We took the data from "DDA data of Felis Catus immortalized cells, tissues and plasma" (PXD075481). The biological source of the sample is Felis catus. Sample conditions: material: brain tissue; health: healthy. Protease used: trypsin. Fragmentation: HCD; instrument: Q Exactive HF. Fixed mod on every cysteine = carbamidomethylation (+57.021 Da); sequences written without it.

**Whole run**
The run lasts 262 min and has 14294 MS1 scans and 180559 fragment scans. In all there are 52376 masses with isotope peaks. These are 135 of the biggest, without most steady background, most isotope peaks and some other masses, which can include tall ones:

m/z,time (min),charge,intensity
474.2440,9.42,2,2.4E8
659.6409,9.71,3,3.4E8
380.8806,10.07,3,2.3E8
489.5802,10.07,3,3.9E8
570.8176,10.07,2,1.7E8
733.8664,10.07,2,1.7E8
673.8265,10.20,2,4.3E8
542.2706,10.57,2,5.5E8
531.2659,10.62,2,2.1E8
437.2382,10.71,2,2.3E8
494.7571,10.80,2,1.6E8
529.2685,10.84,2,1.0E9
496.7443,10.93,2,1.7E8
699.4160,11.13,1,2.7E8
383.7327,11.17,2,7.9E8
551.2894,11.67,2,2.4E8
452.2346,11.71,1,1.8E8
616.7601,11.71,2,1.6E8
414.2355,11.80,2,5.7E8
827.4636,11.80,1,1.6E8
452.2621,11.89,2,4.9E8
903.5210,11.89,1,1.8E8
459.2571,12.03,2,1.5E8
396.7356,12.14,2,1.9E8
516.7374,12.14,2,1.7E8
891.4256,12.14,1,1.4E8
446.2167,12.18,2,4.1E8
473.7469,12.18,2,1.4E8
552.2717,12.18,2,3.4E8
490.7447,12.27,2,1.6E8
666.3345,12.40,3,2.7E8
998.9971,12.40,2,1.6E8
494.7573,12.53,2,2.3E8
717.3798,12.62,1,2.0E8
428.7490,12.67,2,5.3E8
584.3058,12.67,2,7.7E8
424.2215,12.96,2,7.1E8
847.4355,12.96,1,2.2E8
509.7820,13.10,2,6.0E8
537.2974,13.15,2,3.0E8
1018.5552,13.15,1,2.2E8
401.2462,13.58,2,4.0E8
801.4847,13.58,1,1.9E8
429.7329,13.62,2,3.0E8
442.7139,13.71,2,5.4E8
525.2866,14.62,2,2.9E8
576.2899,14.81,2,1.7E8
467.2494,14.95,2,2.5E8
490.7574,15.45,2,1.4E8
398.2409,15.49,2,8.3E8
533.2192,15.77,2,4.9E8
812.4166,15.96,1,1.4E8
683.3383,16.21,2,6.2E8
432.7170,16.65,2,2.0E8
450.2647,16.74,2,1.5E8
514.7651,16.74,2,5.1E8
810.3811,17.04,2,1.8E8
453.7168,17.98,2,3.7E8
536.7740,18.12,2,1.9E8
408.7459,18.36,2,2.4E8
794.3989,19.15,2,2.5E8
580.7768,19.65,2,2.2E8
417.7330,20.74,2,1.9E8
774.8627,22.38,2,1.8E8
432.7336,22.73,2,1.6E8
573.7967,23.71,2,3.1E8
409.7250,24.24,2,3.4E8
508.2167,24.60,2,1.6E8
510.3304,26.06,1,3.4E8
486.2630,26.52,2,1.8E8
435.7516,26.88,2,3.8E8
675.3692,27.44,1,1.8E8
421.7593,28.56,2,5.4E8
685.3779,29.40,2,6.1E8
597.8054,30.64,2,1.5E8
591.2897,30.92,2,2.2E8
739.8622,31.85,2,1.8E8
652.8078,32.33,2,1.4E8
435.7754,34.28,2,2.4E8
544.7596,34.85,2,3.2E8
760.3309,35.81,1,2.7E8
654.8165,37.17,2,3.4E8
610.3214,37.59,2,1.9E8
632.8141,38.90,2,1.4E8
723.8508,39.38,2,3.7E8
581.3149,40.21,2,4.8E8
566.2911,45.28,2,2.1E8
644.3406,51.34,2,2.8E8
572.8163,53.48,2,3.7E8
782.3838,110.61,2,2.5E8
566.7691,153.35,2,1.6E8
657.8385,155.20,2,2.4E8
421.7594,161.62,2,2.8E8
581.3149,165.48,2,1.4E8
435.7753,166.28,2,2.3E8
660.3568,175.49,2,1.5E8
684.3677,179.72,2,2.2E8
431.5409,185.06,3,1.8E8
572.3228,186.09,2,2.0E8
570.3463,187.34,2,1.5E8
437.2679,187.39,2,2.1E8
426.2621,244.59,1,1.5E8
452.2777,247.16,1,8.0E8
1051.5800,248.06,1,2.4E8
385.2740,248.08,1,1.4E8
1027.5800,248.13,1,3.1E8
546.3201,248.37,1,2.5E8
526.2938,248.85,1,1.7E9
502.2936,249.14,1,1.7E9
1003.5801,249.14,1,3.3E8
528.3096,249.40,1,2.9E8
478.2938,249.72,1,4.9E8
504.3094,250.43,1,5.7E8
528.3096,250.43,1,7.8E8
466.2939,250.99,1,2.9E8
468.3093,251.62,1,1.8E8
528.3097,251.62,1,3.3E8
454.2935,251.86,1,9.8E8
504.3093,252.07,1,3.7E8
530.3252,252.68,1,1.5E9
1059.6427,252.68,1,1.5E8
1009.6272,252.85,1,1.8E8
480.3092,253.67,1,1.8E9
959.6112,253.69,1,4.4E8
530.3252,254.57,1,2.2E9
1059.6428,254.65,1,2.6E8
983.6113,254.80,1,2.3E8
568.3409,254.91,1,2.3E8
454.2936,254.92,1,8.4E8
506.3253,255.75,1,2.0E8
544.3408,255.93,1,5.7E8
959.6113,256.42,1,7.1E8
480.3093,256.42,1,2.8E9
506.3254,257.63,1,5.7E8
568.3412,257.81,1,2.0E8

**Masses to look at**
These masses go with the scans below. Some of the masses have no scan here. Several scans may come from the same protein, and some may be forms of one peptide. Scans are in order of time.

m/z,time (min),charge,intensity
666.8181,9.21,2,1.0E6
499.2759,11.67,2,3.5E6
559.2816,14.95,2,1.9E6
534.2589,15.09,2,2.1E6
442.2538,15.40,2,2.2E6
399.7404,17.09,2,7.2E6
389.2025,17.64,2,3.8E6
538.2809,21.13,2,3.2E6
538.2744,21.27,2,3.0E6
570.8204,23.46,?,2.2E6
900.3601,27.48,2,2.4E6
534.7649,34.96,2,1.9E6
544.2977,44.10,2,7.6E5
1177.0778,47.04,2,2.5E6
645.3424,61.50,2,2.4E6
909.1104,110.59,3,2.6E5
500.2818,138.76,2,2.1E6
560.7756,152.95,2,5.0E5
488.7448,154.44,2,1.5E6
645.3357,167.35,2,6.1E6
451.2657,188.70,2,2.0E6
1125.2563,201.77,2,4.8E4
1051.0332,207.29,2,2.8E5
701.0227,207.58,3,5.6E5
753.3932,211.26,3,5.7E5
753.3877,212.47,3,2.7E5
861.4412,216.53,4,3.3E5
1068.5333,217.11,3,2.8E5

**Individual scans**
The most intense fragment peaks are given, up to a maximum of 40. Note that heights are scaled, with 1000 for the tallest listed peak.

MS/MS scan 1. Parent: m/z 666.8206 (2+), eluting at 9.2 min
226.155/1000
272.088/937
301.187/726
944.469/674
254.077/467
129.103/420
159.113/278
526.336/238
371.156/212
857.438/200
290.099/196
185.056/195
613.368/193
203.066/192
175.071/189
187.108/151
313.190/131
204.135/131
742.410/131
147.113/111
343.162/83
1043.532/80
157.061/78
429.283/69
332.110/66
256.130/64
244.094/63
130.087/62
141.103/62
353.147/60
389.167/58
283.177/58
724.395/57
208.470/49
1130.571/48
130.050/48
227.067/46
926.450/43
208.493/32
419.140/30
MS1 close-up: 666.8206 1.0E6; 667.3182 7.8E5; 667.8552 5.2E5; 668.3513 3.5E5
Peptide matches:
  DSSVSDESPKPGK, 0.99
From: PH domain-containing protein (ANLN, A0ABI7WLF1)
Ions assigned: [(147.113, "y(1) +K"), (204.135, "y(2) +G"), (301.187, "y(3) +P"), (429.283, "y(4) +K"), (526.336, "y(5) +P"), (613.368, "y(6) +S"), (742.410, "y(7) +E"), (857.438, "y(8) +D"), (944.469, "y(9) +S"), (1043.532, "y(10) +V"), (1130.571, "y(11) +S"), (203.066, "b(2) +DS"), (290.099, "b(3) +S"), (389.167, "b(4) +V"), (129.103, "y(1)-H2O"), (130.087, "y(1)-NH3"), (187.108, "y(2)-NH3"), (283.177, "y(3)-H2O"), (724.395, "y(7)-H2O"), (185.056, "b(2)-H2O"), (272.088, "b(3)-H2O"), (371.156, "b(4)-H2O"), (175.071, "a(2)"), (226.155, "internal PK"), (313.190, "internal SPK"), (332.110, "internal SDE"), (419.140, "internal SDES")]

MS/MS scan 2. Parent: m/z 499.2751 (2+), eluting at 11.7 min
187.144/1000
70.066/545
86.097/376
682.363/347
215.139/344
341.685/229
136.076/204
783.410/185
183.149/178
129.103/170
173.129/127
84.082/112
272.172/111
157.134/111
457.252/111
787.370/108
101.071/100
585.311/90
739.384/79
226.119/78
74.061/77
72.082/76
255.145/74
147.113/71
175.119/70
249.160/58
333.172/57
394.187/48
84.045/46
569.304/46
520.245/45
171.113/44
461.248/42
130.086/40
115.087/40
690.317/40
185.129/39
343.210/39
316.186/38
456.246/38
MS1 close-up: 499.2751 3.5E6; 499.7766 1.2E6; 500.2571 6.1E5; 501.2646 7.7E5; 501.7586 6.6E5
Peptide matches:
  TITPQNAPR, 0.99
From: BCL2 associated transcription factor 1 (BCLAF1, A0ABI7WVM8)
Ions assigned: [(175.119, "y(1) +R"), (272.172, "y(2) +P"), (343.210, "y(3) +A"), (457.252, "y(4) +N"), (585.311, "y(5) +Q"), (682.363, "y(6) +P"), (341.685, "y(6)++"), (783.410, "y(7) +T"), (215.139, "b(2) +TI"), (316.186, "b(3) +T"), (255.145, "y(2)-NH3"), (333.172, "y(6)-NH3++"), (74.061, "a(1)"), (187.144, "a(2)"), (226.119, "internal PQ"), (70.066, "imm P"), (84.045, "imm Q-NH3"), (86.097, "imm L/I"), (101.071, "imm Q")]

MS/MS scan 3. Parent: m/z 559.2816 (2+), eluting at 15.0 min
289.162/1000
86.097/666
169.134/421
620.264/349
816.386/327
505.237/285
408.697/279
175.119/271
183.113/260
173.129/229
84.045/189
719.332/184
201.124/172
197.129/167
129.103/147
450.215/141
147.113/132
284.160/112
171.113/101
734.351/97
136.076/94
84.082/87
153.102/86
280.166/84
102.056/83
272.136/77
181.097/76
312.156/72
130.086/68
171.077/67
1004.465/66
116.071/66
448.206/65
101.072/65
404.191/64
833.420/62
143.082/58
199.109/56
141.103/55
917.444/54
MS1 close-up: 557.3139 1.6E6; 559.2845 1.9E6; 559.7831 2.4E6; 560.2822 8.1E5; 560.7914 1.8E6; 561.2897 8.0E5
Peptide matches:
  ISTPVDTN(+0.98)NR, 0.99
From: T-complex protein 1 subunit gamma (CCT3, A0ABI7XF76)
Ions assigned: [(175.119, "y(1) +R"), (289.162, "y(2) +N"), (404.191, "y(3) +N(+0.98)"), (505.237, "y(4) +T"), (620.264, "y(5) +D"), (719.332, "y(6) +V"), (816.386, "y(7) +P"), (408.697, "y(7)++"), (1004.465, "y(9) +ST"), (201.124, "b(2) +IS"), (272.136, "y(2)-NH3"), (450.215, "y(8)-H2O++"), (183.113, "b(2)-H2O"), (284.160, "b(3)-H2O"), (173.129, "a(2)"), (169.134, "internal PV-CO"), (171.113, "internal TP-CO"), (181.097, "internal TP-H2O"), (197.129, "internal PV"), (199.109, "internal TP"), (312.156, "internal PVD"), (86.097, "imm L/I")]

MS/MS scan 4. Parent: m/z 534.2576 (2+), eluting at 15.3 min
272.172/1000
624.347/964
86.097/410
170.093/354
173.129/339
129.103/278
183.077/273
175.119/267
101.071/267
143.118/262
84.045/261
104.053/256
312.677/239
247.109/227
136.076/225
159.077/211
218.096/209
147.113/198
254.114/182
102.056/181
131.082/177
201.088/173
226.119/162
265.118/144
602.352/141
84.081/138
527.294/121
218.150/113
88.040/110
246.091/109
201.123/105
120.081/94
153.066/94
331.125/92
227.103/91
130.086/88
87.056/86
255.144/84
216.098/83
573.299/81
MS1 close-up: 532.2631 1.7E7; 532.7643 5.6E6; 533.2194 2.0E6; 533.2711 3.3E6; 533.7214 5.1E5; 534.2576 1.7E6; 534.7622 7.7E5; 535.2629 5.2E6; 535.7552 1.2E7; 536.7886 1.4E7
Peptide matches:
  (+42.01)-ASAGDPPTGPR, 0.99
From: Ras-related protein Rab-3 (RAB3D, A0ABI7ZLG4)
Ions assigned: [(175.119, "y(1) +R"), (272.172, "y(2) +P"), (527.294, "y(5) +PTG"), (624.347, "y(6) +P"), (312.677, "y(6)++"), (201.088, "b(2) +(+42.01)-AS"), (255.144, "y(2)-NH3"), (183.077, "b(2)-H2O"), (254.114, "b(3)-H2O"), (216.098, "internal SAG"), (331.125, "internal SAGD"), (88.040, "imm D")]

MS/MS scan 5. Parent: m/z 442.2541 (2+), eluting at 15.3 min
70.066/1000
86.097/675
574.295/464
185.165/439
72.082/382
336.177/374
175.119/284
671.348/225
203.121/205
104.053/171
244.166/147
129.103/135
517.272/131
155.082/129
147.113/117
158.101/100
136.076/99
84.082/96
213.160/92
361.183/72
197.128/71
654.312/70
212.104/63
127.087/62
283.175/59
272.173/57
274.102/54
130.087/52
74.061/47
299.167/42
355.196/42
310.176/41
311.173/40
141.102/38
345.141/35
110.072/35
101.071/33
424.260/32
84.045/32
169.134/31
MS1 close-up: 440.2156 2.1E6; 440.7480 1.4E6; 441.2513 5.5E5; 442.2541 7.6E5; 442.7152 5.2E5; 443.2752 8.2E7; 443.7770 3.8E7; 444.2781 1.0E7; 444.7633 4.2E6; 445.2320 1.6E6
Peptide matches:
  VIPGGVADR, 0.99
From: a variant or close relative of Protein lin-7 homolog (LIN7A, A0ABI7X6I7)
Ions assigned: [(175.119, "y(1) +R"), (361.183, "y(3) +AD"), (517.272, "y(5) +GV"), (574.295, "y(6) +G"), (671.348, "y(7) +P"), (336.177, "y(7)++"), (213.160, "b(2) +VI"), (424.260, "b(5) +PGG"), (185.165, "a(2)"), (127.087, "internal PG-CO"), (155.082, "internal PG"), (212.104, "internal PGG"), (311.173, "internal PGGV"), (70.066, "imm P"), (72.082, "imm V"), (86.097, "imm L/I")]

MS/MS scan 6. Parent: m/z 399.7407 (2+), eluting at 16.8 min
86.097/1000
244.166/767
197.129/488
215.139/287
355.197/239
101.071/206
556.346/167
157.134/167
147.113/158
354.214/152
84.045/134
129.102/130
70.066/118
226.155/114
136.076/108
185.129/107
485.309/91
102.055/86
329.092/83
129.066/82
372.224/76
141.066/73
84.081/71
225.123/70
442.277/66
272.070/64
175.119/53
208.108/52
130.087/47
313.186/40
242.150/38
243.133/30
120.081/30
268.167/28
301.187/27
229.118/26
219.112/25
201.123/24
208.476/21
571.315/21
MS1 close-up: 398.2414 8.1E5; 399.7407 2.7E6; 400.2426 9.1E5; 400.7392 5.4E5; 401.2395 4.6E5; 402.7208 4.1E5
Peptide matches:
  ELALQPK, 0.90
From: Glycine--tRNA ligase (A0ABI7YAH7)
Ions assigned: [(147.113, "y(1) +K"), (244.166, "y(2) +P"), (372.224, "y(3) +Q"), (485.309, "y(4) +L"), (556.346, "y(5) +A"), (243.133, "b(2) +EL"), (129.102, "y(1)-H2O"), (130.087, "y(1)-NH3"), (226.155, "y(2)-H2O"), (354.214, "y(3)-H2O"), (355.197, "y(3)-NH3"), (225.123, "b(2)-H2O"), (102.055, "a(1)"), (215.139, "a(2)"), (157.134, "internal LA-CO"), (185.129, "internal LA"), (242.150, "internal LQ"), (313.186, "internal ALQ"), (70.066, "imm P"), (84.045, "imm E-H2O"), (84.081, "imm K-NH3"), (86.097, "imm L/I"), (101.071, "imm Q")]

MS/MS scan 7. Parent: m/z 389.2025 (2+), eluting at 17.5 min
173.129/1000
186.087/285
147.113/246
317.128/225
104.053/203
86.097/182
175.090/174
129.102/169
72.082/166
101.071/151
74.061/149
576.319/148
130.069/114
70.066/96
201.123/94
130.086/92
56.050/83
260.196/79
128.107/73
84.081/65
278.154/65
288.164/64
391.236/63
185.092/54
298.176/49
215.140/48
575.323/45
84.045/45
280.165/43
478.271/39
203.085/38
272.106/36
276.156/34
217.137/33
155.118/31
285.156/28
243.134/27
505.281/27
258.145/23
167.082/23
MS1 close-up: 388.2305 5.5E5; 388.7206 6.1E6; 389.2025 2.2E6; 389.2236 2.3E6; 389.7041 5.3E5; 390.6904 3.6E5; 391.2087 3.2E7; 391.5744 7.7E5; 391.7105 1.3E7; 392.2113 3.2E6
Peptide matches:
  MAPSIMK, 0.99
From: PDZ domain-containing protein (SDCBP, A0ABI7WBG1)
Ions assigned: [(147.113, "y(1) +K"), (278.154, "y(2) +M"), (391.236, "y(3) +I"), (478.271, "y(4) +S"), (575.323, "y(5) +P"), (288.164, "y(5)++"), (203.085, "b(2) +MA"), (129.102, "y(1)-H2O"), (130.086, "y(1)-NH3"), (175.090, "a(2)"), (280.165, "internal PSI-H2O"), (298.176, "internal PSI"), (70.066, "imm P"), (84.081, "imm K-NH3"), (86.097, "imm L/I"), (104.053, "imm M")]

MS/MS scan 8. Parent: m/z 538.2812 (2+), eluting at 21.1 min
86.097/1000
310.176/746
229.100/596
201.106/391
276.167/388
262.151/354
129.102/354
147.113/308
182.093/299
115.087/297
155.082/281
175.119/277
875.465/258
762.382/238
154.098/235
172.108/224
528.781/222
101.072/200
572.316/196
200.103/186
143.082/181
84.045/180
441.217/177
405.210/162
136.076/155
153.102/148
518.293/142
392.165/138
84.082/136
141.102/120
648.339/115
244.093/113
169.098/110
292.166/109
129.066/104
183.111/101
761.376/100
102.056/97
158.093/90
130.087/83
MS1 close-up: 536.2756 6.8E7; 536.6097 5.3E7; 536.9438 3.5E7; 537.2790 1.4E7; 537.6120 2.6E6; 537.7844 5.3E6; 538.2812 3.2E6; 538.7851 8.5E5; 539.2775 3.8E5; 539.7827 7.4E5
Peptide matches:
  APTSFPAAASR, 0.60
From: Glycine--tRNA ligase (A0ABI7YAH7), if the peptide is right
Ions assigned: [(175.119, "y(1) +R"), (262.151, "y(2) +S"), (572.316, "y(6)"), (169.098, "b(2) +AP"), (158.093, "y(1)-NH3"), (141.102, "a(2)")]

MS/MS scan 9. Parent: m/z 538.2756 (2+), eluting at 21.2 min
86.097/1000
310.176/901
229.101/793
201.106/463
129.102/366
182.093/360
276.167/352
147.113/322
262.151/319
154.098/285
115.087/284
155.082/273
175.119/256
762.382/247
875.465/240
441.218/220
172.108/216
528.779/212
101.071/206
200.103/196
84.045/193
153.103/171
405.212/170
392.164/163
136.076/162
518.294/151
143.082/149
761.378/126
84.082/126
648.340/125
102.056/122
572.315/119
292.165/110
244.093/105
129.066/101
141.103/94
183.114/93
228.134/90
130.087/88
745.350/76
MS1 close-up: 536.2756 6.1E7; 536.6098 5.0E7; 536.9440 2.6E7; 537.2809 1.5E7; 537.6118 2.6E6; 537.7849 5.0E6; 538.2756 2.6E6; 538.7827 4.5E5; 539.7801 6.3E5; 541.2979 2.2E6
Peptide matches:
  APTSFPAAASR, 0.40
  KDGQEELTR, 0.20
From: Glycine--tRNA ligase (A0ABI7YAH7), if the peptide is right
Ions assigned, taking the likeliest candidate: [(175.119, "y(1) +R"), (262.151, "y(2) +S"), (572.315, "y(6)"), (141.103, "a(2)")]

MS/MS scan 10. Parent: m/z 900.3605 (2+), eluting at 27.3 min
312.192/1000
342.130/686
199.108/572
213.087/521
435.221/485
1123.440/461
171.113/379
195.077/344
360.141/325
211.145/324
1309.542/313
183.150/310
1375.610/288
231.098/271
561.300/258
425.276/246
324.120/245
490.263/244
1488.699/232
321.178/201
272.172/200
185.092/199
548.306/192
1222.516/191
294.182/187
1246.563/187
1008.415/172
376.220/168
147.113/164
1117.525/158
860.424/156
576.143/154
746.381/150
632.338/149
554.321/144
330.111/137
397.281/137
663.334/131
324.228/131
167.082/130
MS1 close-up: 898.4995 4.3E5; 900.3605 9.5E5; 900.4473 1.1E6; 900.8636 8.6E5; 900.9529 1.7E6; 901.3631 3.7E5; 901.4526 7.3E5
Peptide matches:
  ETEMSVDDDDDINSSK, 0.99
From: PH domain-containing protein (ANLN, A0ABI7WLF1)
Ions assigned: [(147.113, "y(1) +K"), (321.178, "y(3) +SS"), (435.221, "y(4) +N"), (548.306, "y(5) +I"), (663.334, "y(6) +D"), (1008.415, "y(9) +DDD"), (1123.440, "y(10) +D"), (1222.516, "y(11) +V"), (1309.542, "y(12) +S"), (231.098, "b(2) +ET"), (360.141, "b(3) +E"), (213.087, "b(2)-H2O"), (342.130, "b(3)-H2O")]
Looks chimeric with: TPIIEEEQNNAANTQK, 2+, precursor 900.45. Ions: b(2) 199.108, b(3) 312.192, y(3) 376.220, b(4) 425.276, y(4) 490.263, b(5) 554.321, y(5) 561.300, y(6) 632.338, y(7) 746.381, y(8) 860.424, y(10) 1117.525, y(11) 1246.563, y(12) 1375.610, y(13) 1488.699

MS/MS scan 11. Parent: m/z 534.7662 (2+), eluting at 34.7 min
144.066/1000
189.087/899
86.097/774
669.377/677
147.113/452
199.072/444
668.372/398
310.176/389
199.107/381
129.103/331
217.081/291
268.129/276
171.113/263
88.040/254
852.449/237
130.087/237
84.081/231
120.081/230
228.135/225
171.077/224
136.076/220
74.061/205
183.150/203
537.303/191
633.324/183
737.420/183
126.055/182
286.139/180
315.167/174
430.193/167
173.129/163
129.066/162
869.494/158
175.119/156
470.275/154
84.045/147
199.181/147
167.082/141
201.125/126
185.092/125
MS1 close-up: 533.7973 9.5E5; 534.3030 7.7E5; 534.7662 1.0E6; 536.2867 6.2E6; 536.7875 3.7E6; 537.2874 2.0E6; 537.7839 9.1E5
Peptide matches:
  DTDSINLYK, 0.99
From: Importin N-terminal domain-containing protein (XPO1, A0ABI7VS72)
Ions assigned: [(147.113, "y(1) +K"), (310.176, "y(2) +Y"), (537.303, "y(4) +NL"), (737.420, "y(6) +SI"), (852.449, "y(7) +D"), (217.081, "b(2) +DT"), (129.103, "y(1)-H2O"), (130.087, "y(1)-NH3"), (199.072, "b(2)-H2O"), (88.040, "a(1)"), (189.087, "a(2)"), (315.167, "internal SIN"), (430.193, "internal DSIN"), (74.061, "imm T"), (84.081, "imm K-NH3"), (86.097, "imm L/I"), (136.076, "imm Y")]

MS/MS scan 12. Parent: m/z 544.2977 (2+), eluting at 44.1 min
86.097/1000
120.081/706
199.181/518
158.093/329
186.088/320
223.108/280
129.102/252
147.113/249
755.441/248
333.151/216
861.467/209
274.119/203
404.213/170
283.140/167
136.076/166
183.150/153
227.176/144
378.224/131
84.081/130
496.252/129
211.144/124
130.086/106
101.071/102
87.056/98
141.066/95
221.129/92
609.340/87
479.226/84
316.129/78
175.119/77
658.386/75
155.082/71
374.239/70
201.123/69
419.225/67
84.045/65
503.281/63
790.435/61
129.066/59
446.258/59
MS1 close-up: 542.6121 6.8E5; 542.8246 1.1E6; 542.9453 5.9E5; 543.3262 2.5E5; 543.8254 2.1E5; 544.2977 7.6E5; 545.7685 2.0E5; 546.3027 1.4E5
Peptide matches:
  NAFPGQVNIK, 0.99
From: PH domain-containing protein (ANLN, A0ABI7WLF1)
Ions assigned: [(147.113, "y(1) +K"), (374.239, "y(3) +NI"), (658.386, "y(6) +GQV"), (755.441, "y(7) +P"), (378.224, "y(7)++"), (186.088, "b(2) +NA"), (333.151, "b(3) +F"), (129.102, "y(1)-H2O"), (130.086, "y(1)-NH3"), (316.129, "b(3)-NH3"), (87.056, "a(1)"), (158.093, "a(2)"), (155.082, "internal PG"), (283.140, "internal PGQ"), (496.252, "internal PGQVN"), (84.045, "imm Q-NH3"), (84.081, "imm K-NH3"), (86.097, "imm L/I"), (101.071, "imm Q"), (120.081, "imm F")]

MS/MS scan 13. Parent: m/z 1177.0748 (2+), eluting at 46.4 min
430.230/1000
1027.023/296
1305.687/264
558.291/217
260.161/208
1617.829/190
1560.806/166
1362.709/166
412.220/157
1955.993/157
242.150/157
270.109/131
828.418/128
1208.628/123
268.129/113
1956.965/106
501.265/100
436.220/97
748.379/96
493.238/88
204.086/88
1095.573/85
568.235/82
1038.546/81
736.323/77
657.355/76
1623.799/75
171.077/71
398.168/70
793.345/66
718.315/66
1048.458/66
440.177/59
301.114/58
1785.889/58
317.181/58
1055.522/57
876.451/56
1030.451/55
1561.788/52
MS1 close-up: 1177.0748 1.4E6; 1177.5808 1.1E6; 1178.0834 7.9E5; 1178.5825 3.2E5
Peptide matches: none found

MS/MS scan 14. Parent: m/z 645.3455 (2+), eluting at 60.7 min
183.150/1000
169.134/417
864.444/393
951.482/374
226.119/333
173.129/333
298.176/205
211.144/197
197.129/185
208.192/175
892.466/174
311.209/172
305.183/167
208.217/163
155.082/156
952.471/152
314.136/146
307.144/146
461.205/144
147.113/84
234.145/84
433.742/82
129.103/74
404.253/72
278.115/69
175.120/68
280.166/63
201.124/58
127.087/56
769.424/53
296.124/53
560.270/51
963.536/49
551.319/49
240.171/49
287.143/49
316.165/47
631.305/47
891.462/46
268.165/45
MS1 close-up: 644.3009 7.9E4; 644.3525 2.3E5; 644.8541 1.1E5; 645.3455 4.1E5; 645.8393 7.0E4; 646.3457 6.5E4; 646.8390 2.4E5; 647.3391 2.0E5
Peptide matches:
  AGPISPSEFVASK, 0.99
From: PH domain-containing protein (ANLN, A0ABI7WLF1)
Ions assigned: [(147.113, "y(1) +K"), (234.145, "y(2) +S"), (305.183, "y(3) +A"), (404.253, "y(4) +V"), (551.319, "y(5) +F"), (864.444, "y(8) +PSE"), (951.482, "y(9) +S"), (226.119, "b(3) +AGP"), (129.103, "y(1)-H2O"), (268.165, "internal GPI"), (280.166, "internal PIS-H2O"), (296.124, "internal PSE-H2O"), (298.176, "internal PIS"), (314.136, "internal PSE"), (461.205, "internal PSEF"), (560.270, "internal PSEFV")]

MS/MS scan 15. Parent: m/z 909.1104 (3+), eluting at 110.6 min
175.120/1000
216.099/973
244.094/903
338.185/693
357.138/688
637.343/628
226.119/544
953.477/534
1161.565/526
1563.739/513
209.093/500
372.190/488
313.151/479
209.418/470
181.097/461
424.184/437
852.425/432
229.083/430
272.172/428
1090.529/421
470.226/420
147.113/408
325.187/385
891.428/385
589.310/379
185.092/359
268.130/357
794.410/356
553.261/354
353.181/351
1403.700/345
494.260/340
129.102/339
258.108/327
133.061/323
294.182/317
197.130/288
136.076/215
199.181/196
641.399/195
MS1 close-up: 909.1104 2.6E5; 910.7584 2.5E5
Peptide matches:
  (-17.03)-QPSQPTTSQSLGQLQAHTGSAPGPNPR, 0.90
From: Synaptotagmin 7 (SYT7, A0ABI7Z8A9)
Ions assigned: [(175.120, "y(1) +R"), (272.172, "y(2) +P"), (637.343, "y(6)"), (852.425, "y(9) +GSA"), (953.477, "y(10) +T"), (1090.529, "y(11) +H"), (1161.565, "y(12) +A"), (794.410, "y(16)++"), (209.093, "b(2) +(-17.03)-QP"), (424.184, "b(4) +SQ"), (181.097, "a(2)"), (268.130, "a(3)"), (216.099, "internal GSA"), (226.119, "internal APG"), (313.151, "internal PSQ")]

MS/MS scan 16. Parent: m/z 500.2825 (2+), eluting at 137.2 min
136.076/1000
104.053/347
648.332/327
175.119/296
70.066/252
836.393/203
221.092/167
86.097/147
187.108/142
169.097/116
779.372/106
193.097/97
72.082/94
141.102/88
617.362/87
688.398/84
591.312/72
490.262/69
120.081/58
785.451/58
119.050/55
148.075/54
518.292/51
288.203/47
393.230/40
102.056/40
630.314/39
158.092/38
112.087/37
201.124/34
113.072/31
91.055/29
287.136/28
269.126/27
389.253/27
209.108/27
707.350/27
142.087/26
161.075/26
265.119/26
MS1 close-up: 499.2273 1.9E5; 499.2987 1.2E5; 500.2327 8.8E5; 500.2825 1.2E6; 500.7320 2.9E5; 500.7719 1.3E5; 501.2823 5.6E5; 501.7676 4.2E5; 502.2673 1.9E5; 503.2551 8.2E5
Peptide matches:
  DVPAVEITR, 0.99
From: Amine oxidase (MAOA, A0ABI7VU70)
Ions assigned: [(175.119, "y(1) +R"), (389.253, "y(3) +IT"), (518.292, "y(4) +E"), (617.362, "y(5) +V"), (688.398, "y(6) +A"), (785.451, "y(7) +P"), (393.230, "y(7)++"), (158.092, "y(1)-NH3"), (187.108, "a(2)"), (70.066, "imm P"), (72.082, "imm V"), (86.097, "imm L/I"), (102.056, "imm E"), (112.087, "imm R-NH3")]
Looks chimeric with: YGMGTSVER, 2+, precursor 500.23. Ions: b(2) 221.092, y(4) 490.262, y(5) 591.312, y(6) 648.332, y(7) 779.372, y(8) 836.393

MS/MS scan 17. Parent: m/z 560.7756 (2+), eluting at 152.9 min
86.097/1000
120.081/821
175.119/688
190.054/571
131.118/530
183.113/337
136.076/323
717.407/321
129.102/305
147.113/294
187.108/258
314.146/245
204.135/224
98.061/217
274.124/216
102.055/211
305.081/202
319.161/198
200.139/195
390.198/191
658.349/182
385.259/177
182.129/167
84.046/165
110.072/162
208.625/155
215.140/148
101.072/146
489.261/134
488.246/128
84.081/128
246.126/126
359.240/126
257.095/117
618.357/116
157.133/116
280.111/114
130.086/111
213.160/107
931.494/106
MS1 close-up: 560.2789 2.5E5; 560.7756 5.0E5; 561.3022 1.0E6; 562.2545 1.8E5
Peptide matches:
  (+42.01)-M(+15.99)DVNFAPLR, 0.99
From: PRA1 family protein (ARL6IP5, A0ABI7W5B2)
Ions assigned: [(175.119, "y(1) +R"), (385.259, "y(3) +PL"), (717.407, "y(6) +NFA"), (931.494, "y(8) +DV"), (190.054, "b(1) +(+42.01)-M(+15.99)"), (305.081, "b(2) +D"), (86.097, "imm L/I"), (120.081, "imm F")]

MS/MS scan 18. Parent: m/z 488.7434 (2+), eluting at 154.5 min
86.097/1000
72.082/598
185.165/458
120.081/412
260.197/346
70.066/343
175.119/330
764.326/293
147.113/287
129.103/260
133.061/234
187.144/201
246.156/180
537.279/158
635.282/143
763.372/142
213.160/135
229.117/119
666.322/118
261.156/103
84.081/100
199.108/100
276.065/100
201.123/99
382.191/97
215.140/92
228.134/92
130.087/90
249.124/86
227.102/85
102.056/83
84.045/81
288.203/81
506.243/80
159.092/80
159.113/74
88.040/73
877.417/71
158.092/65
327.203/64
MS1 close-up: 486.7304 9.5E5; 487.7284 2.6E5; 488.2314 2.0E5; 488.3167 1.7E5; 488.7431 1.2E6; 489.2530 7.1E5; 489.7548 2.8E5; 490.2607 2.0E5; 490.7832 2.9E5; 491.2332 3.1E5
Peptide matches:
  VLEEMEAR, 0.99
From: Protein lin-7 homolog (LIN7A, A0ABI7X6I7)
Ions assigned: [(175.119, "y(1) +R"), (246.156, "y(2) +A"), (506.243, "y(4) +ME"), (635.282, "y(5) +E"), (764.326, "y(6) +E"), (877.417, "y(7) +L"), (213.160, "b(2) +VL"), (158.092, "y(1)-NH3"), (185.165, "a(2)"), (72.082, "imm V"), (84.045, "imm E-H2O"), (86.097, "imm L/I"), (102.056, "imm E")]

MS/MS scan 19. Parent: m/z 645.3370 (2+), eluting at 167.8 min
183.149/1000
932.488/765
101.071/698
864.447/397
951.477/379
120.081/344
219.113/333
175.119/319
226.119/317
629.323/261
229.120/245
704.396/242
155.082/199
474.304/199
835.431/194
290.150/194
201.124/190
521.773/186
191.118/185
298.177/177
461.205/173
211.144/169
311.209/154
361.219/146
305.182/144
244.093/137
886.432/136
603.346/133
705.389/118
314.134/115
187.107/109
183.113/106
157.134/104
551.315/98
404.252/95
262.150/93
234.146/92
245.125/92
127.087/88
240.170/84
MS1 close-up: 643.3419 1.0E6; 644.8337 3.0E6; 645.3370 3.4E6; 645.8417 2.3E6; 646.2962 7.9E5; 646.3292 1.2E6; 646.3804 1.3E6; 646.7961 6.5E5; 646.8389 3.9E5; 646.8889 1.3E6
The same precursor as scan 14, but 107 min later. Shared peaks include that scan's b(3), y(2), y(3), y(4), y(5), y(8) and y(9).
Peptide matches:
  AGPISPSEFVASK, 0.98
From: PH domain-containing protein (ANLN, A0ABI7WLF1)
Ions assigned: [(234.146, "y(2) +SK"), (305.182, "y(3) +A"), (404.252, "y(4) +V"), (551.315, "y(5) +F"), (864.447, "y(8) +PSE"), (951.477, "y(9) +S"), (226.119, "b(3) +AGP"), (886.432, "b(9)"), (101.071, "a(2)"), (298.177, "internal PIS"), (314.134, "internal PSE"), (461.205, "internal PSEF"), (120.081, "imm F")]
Looks chimeric with: LDQPMTEIVSR, 2+, precursor 644.83. Ions: y(1) 175.119, b(2) 229.120, y(2) 262.150, y(3) 361.219, y(4) 474.304, y(5) 603.346, y(6) 704.396, y(7) 835.431, y(8) 932.488

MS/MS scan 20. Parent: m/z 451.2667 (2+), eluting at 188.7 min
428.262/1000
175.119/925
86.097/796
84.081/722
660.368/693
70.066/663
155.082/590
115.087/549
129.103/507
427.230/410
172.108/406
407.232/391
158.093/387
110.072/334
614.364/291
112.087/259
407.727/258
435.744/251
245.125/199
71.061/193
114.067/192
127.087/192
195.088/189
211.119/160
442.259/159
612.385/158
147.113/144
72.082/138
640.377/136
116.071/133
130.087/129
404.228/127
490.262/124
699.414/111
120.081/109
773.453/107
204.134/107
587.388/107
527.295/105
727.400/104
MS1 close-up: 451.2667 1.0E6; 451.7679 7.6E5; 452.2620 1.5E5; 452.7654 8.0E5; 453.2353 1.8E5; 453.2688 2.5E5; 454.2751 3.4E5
Peptide matches:
  QRIEISR, 0.40
  QLRELSR, 0.15
Ions assigned, taking the likeliest candidate: [(175.119, "y(1) +R"), (773.453, "y(6)"), (527.295, "b(4)"), (640.377, "b(5) +I"), (727.400, "b(6) +S"), (158.093, "y(1)-NH3"), (245.125, "y(2)-NH3"), (612.385, "a(5)"), (699.414, "a(6)"), (442.259, "precursor-H2O++"), (86.097, "imm L/I"), (112.087, "imm R-NH3")]

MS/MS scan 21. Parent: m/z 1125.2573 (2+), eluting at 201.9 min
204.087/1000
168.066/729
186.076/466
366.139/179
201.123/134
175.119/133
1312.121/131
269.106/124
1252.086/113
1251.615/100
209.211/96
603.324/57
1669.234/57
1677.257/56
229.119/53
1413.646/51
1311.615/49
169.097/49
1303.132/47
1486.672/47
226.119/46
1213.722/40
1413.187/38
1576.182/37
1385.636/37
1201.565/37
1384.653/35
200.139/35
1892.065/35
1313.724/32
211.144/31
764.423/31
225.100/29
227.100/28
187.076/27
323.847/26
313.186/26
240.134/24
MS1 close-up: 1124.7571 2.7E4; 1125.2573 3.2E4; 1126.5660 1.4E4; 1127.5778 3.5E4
Peptide matches: no peptide assigned

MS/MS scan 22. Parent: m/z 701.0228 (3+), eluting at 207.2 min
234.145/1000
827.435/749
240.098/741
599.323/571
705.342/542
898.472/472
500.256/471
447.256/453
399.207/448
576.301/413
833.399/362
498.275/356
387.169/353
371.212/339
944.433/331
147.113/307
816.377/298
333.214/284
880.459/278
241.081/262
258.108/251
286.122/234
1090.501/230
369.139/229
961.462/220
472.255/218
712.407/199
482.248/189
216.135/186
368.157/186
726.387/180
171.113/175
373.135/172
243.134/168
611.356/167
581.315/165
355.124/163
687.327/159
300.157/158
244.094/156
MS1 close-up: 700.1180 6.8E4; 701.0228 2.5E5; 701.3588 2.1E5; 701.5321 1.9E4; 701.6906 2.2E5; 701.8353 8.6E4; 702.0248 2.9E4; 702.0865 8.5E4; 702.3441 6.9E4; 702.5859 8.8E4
Peptide matches:
  TPMGIVLDALEQQEENVSK, 0.99
From: PRA1 family protein (ARL6IP5, A0ABI7W5B2)
Ions assigned: [(147.113, "y(1) +K"), (234.145, "y(2) +S"), (333.214, "y(3) +V"), (447.256, "y(4) +N"), (576.301, "y(5) +E"), (705.342, "y(6) +E"), (833.399, "y(7) +Q"), (961.462, "y(8) +Q"), (1090.501, "y(9) +E"), (387.169, "b(4)"), (500.256, "b(5) +I"), (599.323, "b(6) +V"), (712.407, "b(7) +L"), (827.435, "b(8) +D"), (898.472, "b(9) +A"), (216.135, "y(2)-H2O"), (687.327, "y(6)-H2O"), (816.377, "y(7)-NH3"), (944.433, "y(8)-NH3"), (482.248, "b(5)-H2O"), (581.315, "b(6)-H2O"), (880.459, "b(9)-H2O"), (171.113, "a(2)"), (240.098, "internal EQ-H2O"), (243.134, "internal LE"), (244.094, "internal EN"), (258.108, "internal EQ"), (286.122, "internal PMG"), (300.157, "internal LDA"), (355.124, "internal EEN-H2O"), (373.135, "internal EEN"), (399.207, "internal PMGI"), (498.275, "internal PMGIV"), (611.356, "internal PMGIVL")]

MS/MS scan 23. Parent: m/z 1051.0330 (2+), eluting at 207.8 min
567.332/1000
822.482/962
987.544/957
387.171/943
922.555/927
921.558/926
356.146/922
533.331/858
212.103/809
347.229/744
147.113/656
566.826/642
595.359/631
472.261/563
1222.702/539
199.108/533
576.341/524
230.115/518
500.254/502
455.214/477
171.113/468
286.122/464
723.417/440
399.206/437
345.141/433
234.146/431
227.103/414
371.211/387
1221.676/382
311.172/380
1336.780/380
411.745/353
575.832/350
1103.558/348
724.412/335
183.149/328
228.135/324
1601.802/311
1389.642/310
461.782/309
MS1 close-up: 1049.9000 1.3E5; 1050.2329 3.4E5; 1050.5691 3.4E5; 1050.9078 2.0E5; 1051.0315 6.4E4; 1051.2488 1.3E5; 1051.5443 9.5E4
The same neutral mass as scan 22, at another charge. Shared peaks include that scan's b(4), b(5), y(1) and y(2).
Peptide matches:
  TPMGIVLDALEQQEENVSK, 0.90
From: PRA1 family protein (ARL6IP5, A0ABI7W5B2)
Ions assigned: [(147.113, "y(1) +K"), (234.146, "y(2) +S"), (1389.642, "y(12)"), (1601.802, "y(14) +VL"), (199.108, "b(2) +TP"), (387.171, "b(4) +MG"), (500.254, "b(5) +I"), (171.113, "a(2)"), (472.261, "a(5)")]

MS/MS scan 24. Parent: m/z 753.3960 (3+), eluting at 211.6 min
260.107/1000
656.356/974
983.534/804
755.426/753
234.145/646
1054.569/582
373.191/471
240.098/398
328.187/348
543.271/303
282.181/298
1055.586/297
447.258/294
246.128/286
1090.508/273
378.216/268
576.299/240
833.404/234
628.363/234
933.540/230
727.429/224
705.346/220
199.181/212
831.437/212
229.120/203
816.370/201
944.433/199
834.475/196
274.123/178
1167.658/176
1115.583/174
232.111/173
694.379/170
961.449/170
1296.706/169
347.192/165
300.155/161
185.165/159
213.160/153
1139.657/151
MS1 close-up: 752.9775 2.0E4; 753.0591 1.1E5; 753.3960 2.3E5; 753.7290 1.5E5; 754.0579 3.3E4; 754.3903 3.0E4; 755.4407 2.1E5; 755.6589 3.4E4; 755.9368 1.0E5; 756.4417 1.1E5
Peptide matches:
  RTPMGIVLDALEQQEENVSK selected as M+1, 0.99
From: PRA1 family protein (ARL6IP5, A0ABI7W5B2)
Ions assigned: [(234.145, "y(2) +SK"), (447.258, "y(4) +NV"), (576.299, "y(5) +E"), (705.346, "y(6) +E"), (833.404, "y(7) +Q"), (1090.508, "y(9) +EQ"), (543.271, "b(5)"), (656.356, "b(6) +I"), (755.426, "b(7) +V"), (378.216, "b(7)++"), (983.534, "b(9) +LD"), (1054.569, "b(10) +A"), (1167.658, "b(11) +L"), (1296.706, "b(12) +E"), (816.370, "y(7)-NH3"), (944.433, "y(8)-NH3"), (628.363, "a(6)"), (727.429, "a(7)"), (1139.657, "a(11)"), (185.165, "internal IV-CO"), (213.160, "internal IV"), (229.120, "internal LD"), (300.155, "internal LDA"), (328.187, "internal VLD")]

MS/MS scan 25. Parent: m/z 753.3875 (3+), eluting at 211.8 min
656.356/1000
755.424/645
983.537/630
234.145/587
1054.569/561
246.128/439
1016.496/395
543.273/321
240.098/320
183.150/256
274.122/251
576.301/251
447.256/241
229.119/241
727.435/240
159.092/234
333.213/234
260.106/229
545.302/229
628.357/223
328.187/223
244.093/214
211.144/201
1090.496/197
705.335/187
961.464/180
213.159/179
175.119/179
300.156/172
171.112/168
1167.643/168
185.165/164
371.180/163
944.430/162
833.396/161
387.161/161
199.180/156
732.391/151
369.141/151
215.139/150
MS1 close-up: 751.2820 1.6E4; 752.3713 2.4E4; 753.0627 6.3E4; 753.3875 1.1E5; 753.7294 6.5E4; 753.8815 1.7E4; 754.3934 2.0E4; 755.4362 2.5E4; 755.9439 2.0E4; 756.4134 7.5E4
Peptide matches:
  RTPMGIVLDALEQQEENVSK selected as M+1, 0.99
From: PRA1 family protein (ARL6IP5, A0ABI7W5B2)
Ions assigned: [(234.145, "y(2) +SK"), (333.213, "y(3) +V"), (447.256, "y(4) +N"), (576.301, "y(5) +E"), (705.335, "y(6) +E"), (833.396, "y(7) +Q"), (961.464, "y(8) +Q"), (1090.496, "y(9) +E"), (543.273, "b(5)"), (656.356, "b(6) +I"), (755.424, "b(7) +V"), (983.537, "b(9) +LD"), (1054.569, "b(10) +A"), (1167.643, "b(11) +L"), (944.430, "y(8)-NH3"), (628.357, "a(6)"), (171.112, "internal GI"), (185.165, "internal IV-CO"), (213.159, "internal IV"), (229.119, "internal LD"), (244.093, "internal EN"), (300.156, "internal LDA"), (328.187, "internal VLD")]

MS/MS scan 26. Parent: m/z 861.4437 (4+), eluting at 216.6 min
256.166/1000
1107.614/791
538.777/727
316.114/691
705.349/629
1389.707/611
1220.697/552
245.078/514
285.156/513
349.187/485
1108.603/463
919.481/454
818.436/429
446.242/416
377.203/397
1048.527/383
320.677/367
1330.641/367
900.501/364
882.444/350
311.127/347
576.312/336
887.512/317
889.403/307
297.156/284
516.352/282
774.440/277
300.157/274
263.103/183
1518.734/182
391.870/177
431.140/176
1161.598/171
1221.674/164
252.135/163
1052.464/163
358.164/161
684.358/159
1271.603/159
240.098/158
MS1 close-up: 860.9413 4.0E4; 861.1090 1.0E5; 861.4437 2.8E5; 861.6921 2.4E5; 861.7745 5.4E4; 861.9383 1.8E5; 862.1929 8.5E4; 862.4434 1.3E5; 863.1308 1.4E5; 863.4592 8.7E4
Peptide matches:
  ALALDEAVSQSAQFHDKIEPMLETLENLSSR, 0.90
Ions assigned: [(349.187, "y(3) +SSR"), (576.312, "y(5) +NL"), (705.349, "y(6) +E"), (818.436, "y(7) +L"), (919.481, "y(8) +T"), (1048.527, "y(9) +E"), (1161.598, "y(10) +L"), (1389.707, "y(12) +PM"), (1518.734, "y(13) +E"), (1330.641, "y(23)++"), (256.166, "b(3) +ALA"), (684.358, "b(7)"), (300.157, "internal ALD"), (316.114, "internal DEA")]

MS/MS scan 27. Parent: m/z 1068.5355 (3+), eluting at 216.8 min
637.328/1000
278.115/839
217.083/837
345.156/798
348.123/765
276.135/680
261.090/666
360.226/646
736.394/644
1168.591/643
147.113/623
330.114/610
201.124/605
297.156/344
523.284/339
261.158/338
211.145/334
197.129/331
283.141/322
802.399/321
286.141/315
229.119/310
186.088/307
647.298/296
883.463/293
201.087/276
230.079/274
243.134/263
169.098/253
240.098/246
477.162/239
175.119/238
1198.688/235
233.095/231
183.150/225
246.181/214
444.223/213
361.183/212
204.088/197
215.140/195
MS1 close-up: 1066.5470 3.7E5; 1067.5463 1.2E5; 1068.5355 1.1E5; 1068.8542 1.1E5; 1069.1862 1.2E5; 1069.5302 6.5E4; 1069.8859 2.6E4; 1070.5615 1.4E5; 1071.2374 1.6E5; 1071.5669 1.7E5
Peptide matches:
  SEMESVLAQLDNYGQQELGDLFVNYNVK, 0.90
From: Glycine--tRNA ligase (A0ABI7YAH7)
Ions assigned: [(147.113, "y(1) +K"), (246.181, "y(2) +V"), (360.226, "y(3) +N"), (523.284, "y(4) +Y"), (637.328, "y(5) +N"), (736.394, "y(6) +V"), (883.463, "y(7) +F"), (1168.591, "y(10) +GDL"), (217.083, "b(2) +SE"), (348.123, "b(3) +M"), (477.162, "b(4) +E"), (330.114, "b(3)-H2O"), (186.088, "internal GQ"), (201.124, "internal LD-CO"), (215.140, "internal EL-CO"), (229.119, "internal LD"), (230.079, "internal DN"), (233.095, "internal EM-CO"), (243.134, "internal EL"), (261.090, "internal EM"), (261.158, "internal LF"), (278.115, "internal NY"), (286.141, "internal LGD"), (361.183, "internal FVN")]

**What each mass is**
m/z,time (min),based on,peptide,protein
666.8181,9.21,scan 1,DSSVSDESPKPGK,ANLN
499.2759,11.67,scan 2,TITPQNAPR,BCLAF1
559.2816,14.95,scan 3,ISTPVDTN(+0.98)NR,CCT3
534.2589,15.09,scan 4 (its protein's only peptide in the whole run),(+42.01)-ASAGDPPTGPR,RAB3D (rests on one peptide)
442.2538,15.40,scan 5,VIPGGVADR,a variant or close relative of LIN7A
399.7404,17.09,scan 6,ELALQPK,Glycine--tRNA ligase (A0ABI7YAH7)
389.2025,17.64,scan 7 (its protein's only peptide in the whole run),MAPSIMK,SDCBP (rests on one peptide)
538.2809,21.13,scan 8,APTSFPAAASR (uncertain),"Glycine--tRNA ligase (A0ABI7YAH7), if the peptide is right"
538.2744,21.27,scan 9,APTSFPAAASR (only a guess),"Glycine--tRNA ligase (A0ABI7YAH7), if the peptide is right"
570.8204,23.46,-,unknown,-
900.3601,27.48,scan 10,ETEMSVDDDDDINSSK,ANLN
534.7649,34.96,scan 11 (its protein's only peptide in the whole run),DTDSINLYK,XPO1 (rests on one peptide)
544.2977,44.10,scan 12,NAFPGQVNIK,ANLN
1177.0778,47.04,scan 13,unknown,-
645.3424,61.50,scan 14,AGPISPSEFVASK,ANLN
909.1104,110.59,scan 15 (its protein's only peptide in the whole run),(-17.03)-QPSQPTTSQSLGQLQAHTGSAPGPNPR,SYT7 (rests on one peptide)
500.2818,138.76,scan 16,DVPAVEITR,MAOA
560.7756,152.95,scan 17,(+42.01)-M(+15.99)DVNFAPLR,ARL6IP5
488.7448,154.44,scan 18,VLEEMEAR,LIN7A
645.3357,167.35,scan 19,AGPISPSEFVASK,ANLN
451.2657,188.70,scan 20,QRIEISR (only a guess),-
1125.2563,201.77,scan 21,unknown,-
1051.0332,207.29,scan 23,TPMGIVLDALEQQEENVSK,ARL6IP5
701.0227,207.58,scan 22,TPMGIVLDALEQQEENVSK,ARL6IP5
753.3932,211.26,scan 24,RTPMGIVLDALEQQEENVSK selected as M+1,ARL6IP5
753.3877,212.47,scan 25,RTPMGIVLDALEQQEENVSK selected as M+1,ARL6IP5
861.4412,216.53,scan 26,ALALDEAVSQSAQFHDKIEPMLETLENLSSR,-
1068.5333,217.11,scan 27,SEMESVLAQLDNYGQQELGDLFVNYNVK,Glycine--tRNA ligase (A0ABI7YAH7)

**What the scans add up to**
- Scans 1, 10, 12, 14 and 19: 4 peptides of PH domain-containing protein (ANLN, A0ABI7WLF1). These scans cover residues 551-566, 638-650, 711-720 and 794-806 of its 1147 residues.
- Scans 5 and 18: 2 peptides of Protein lin-7 homolog (LIN7A, A0ABI7X6I7) or of its close relatives.
- Scans 6 and 27: 2 peptides of Glycine--tRNA ligase (A0ABI7YAH7). These scans cover residues 217-223 and 345-372 of its 847 residues. Scans 8 and 9 may belong here too.
- Scans 17, 22, 23, 24 and 25: 3 peptides of PRA1 family protein (ARL6IP5, A0ABI7W5B2). These scans cover residues 1-9 and 159-178 of its 188 residues.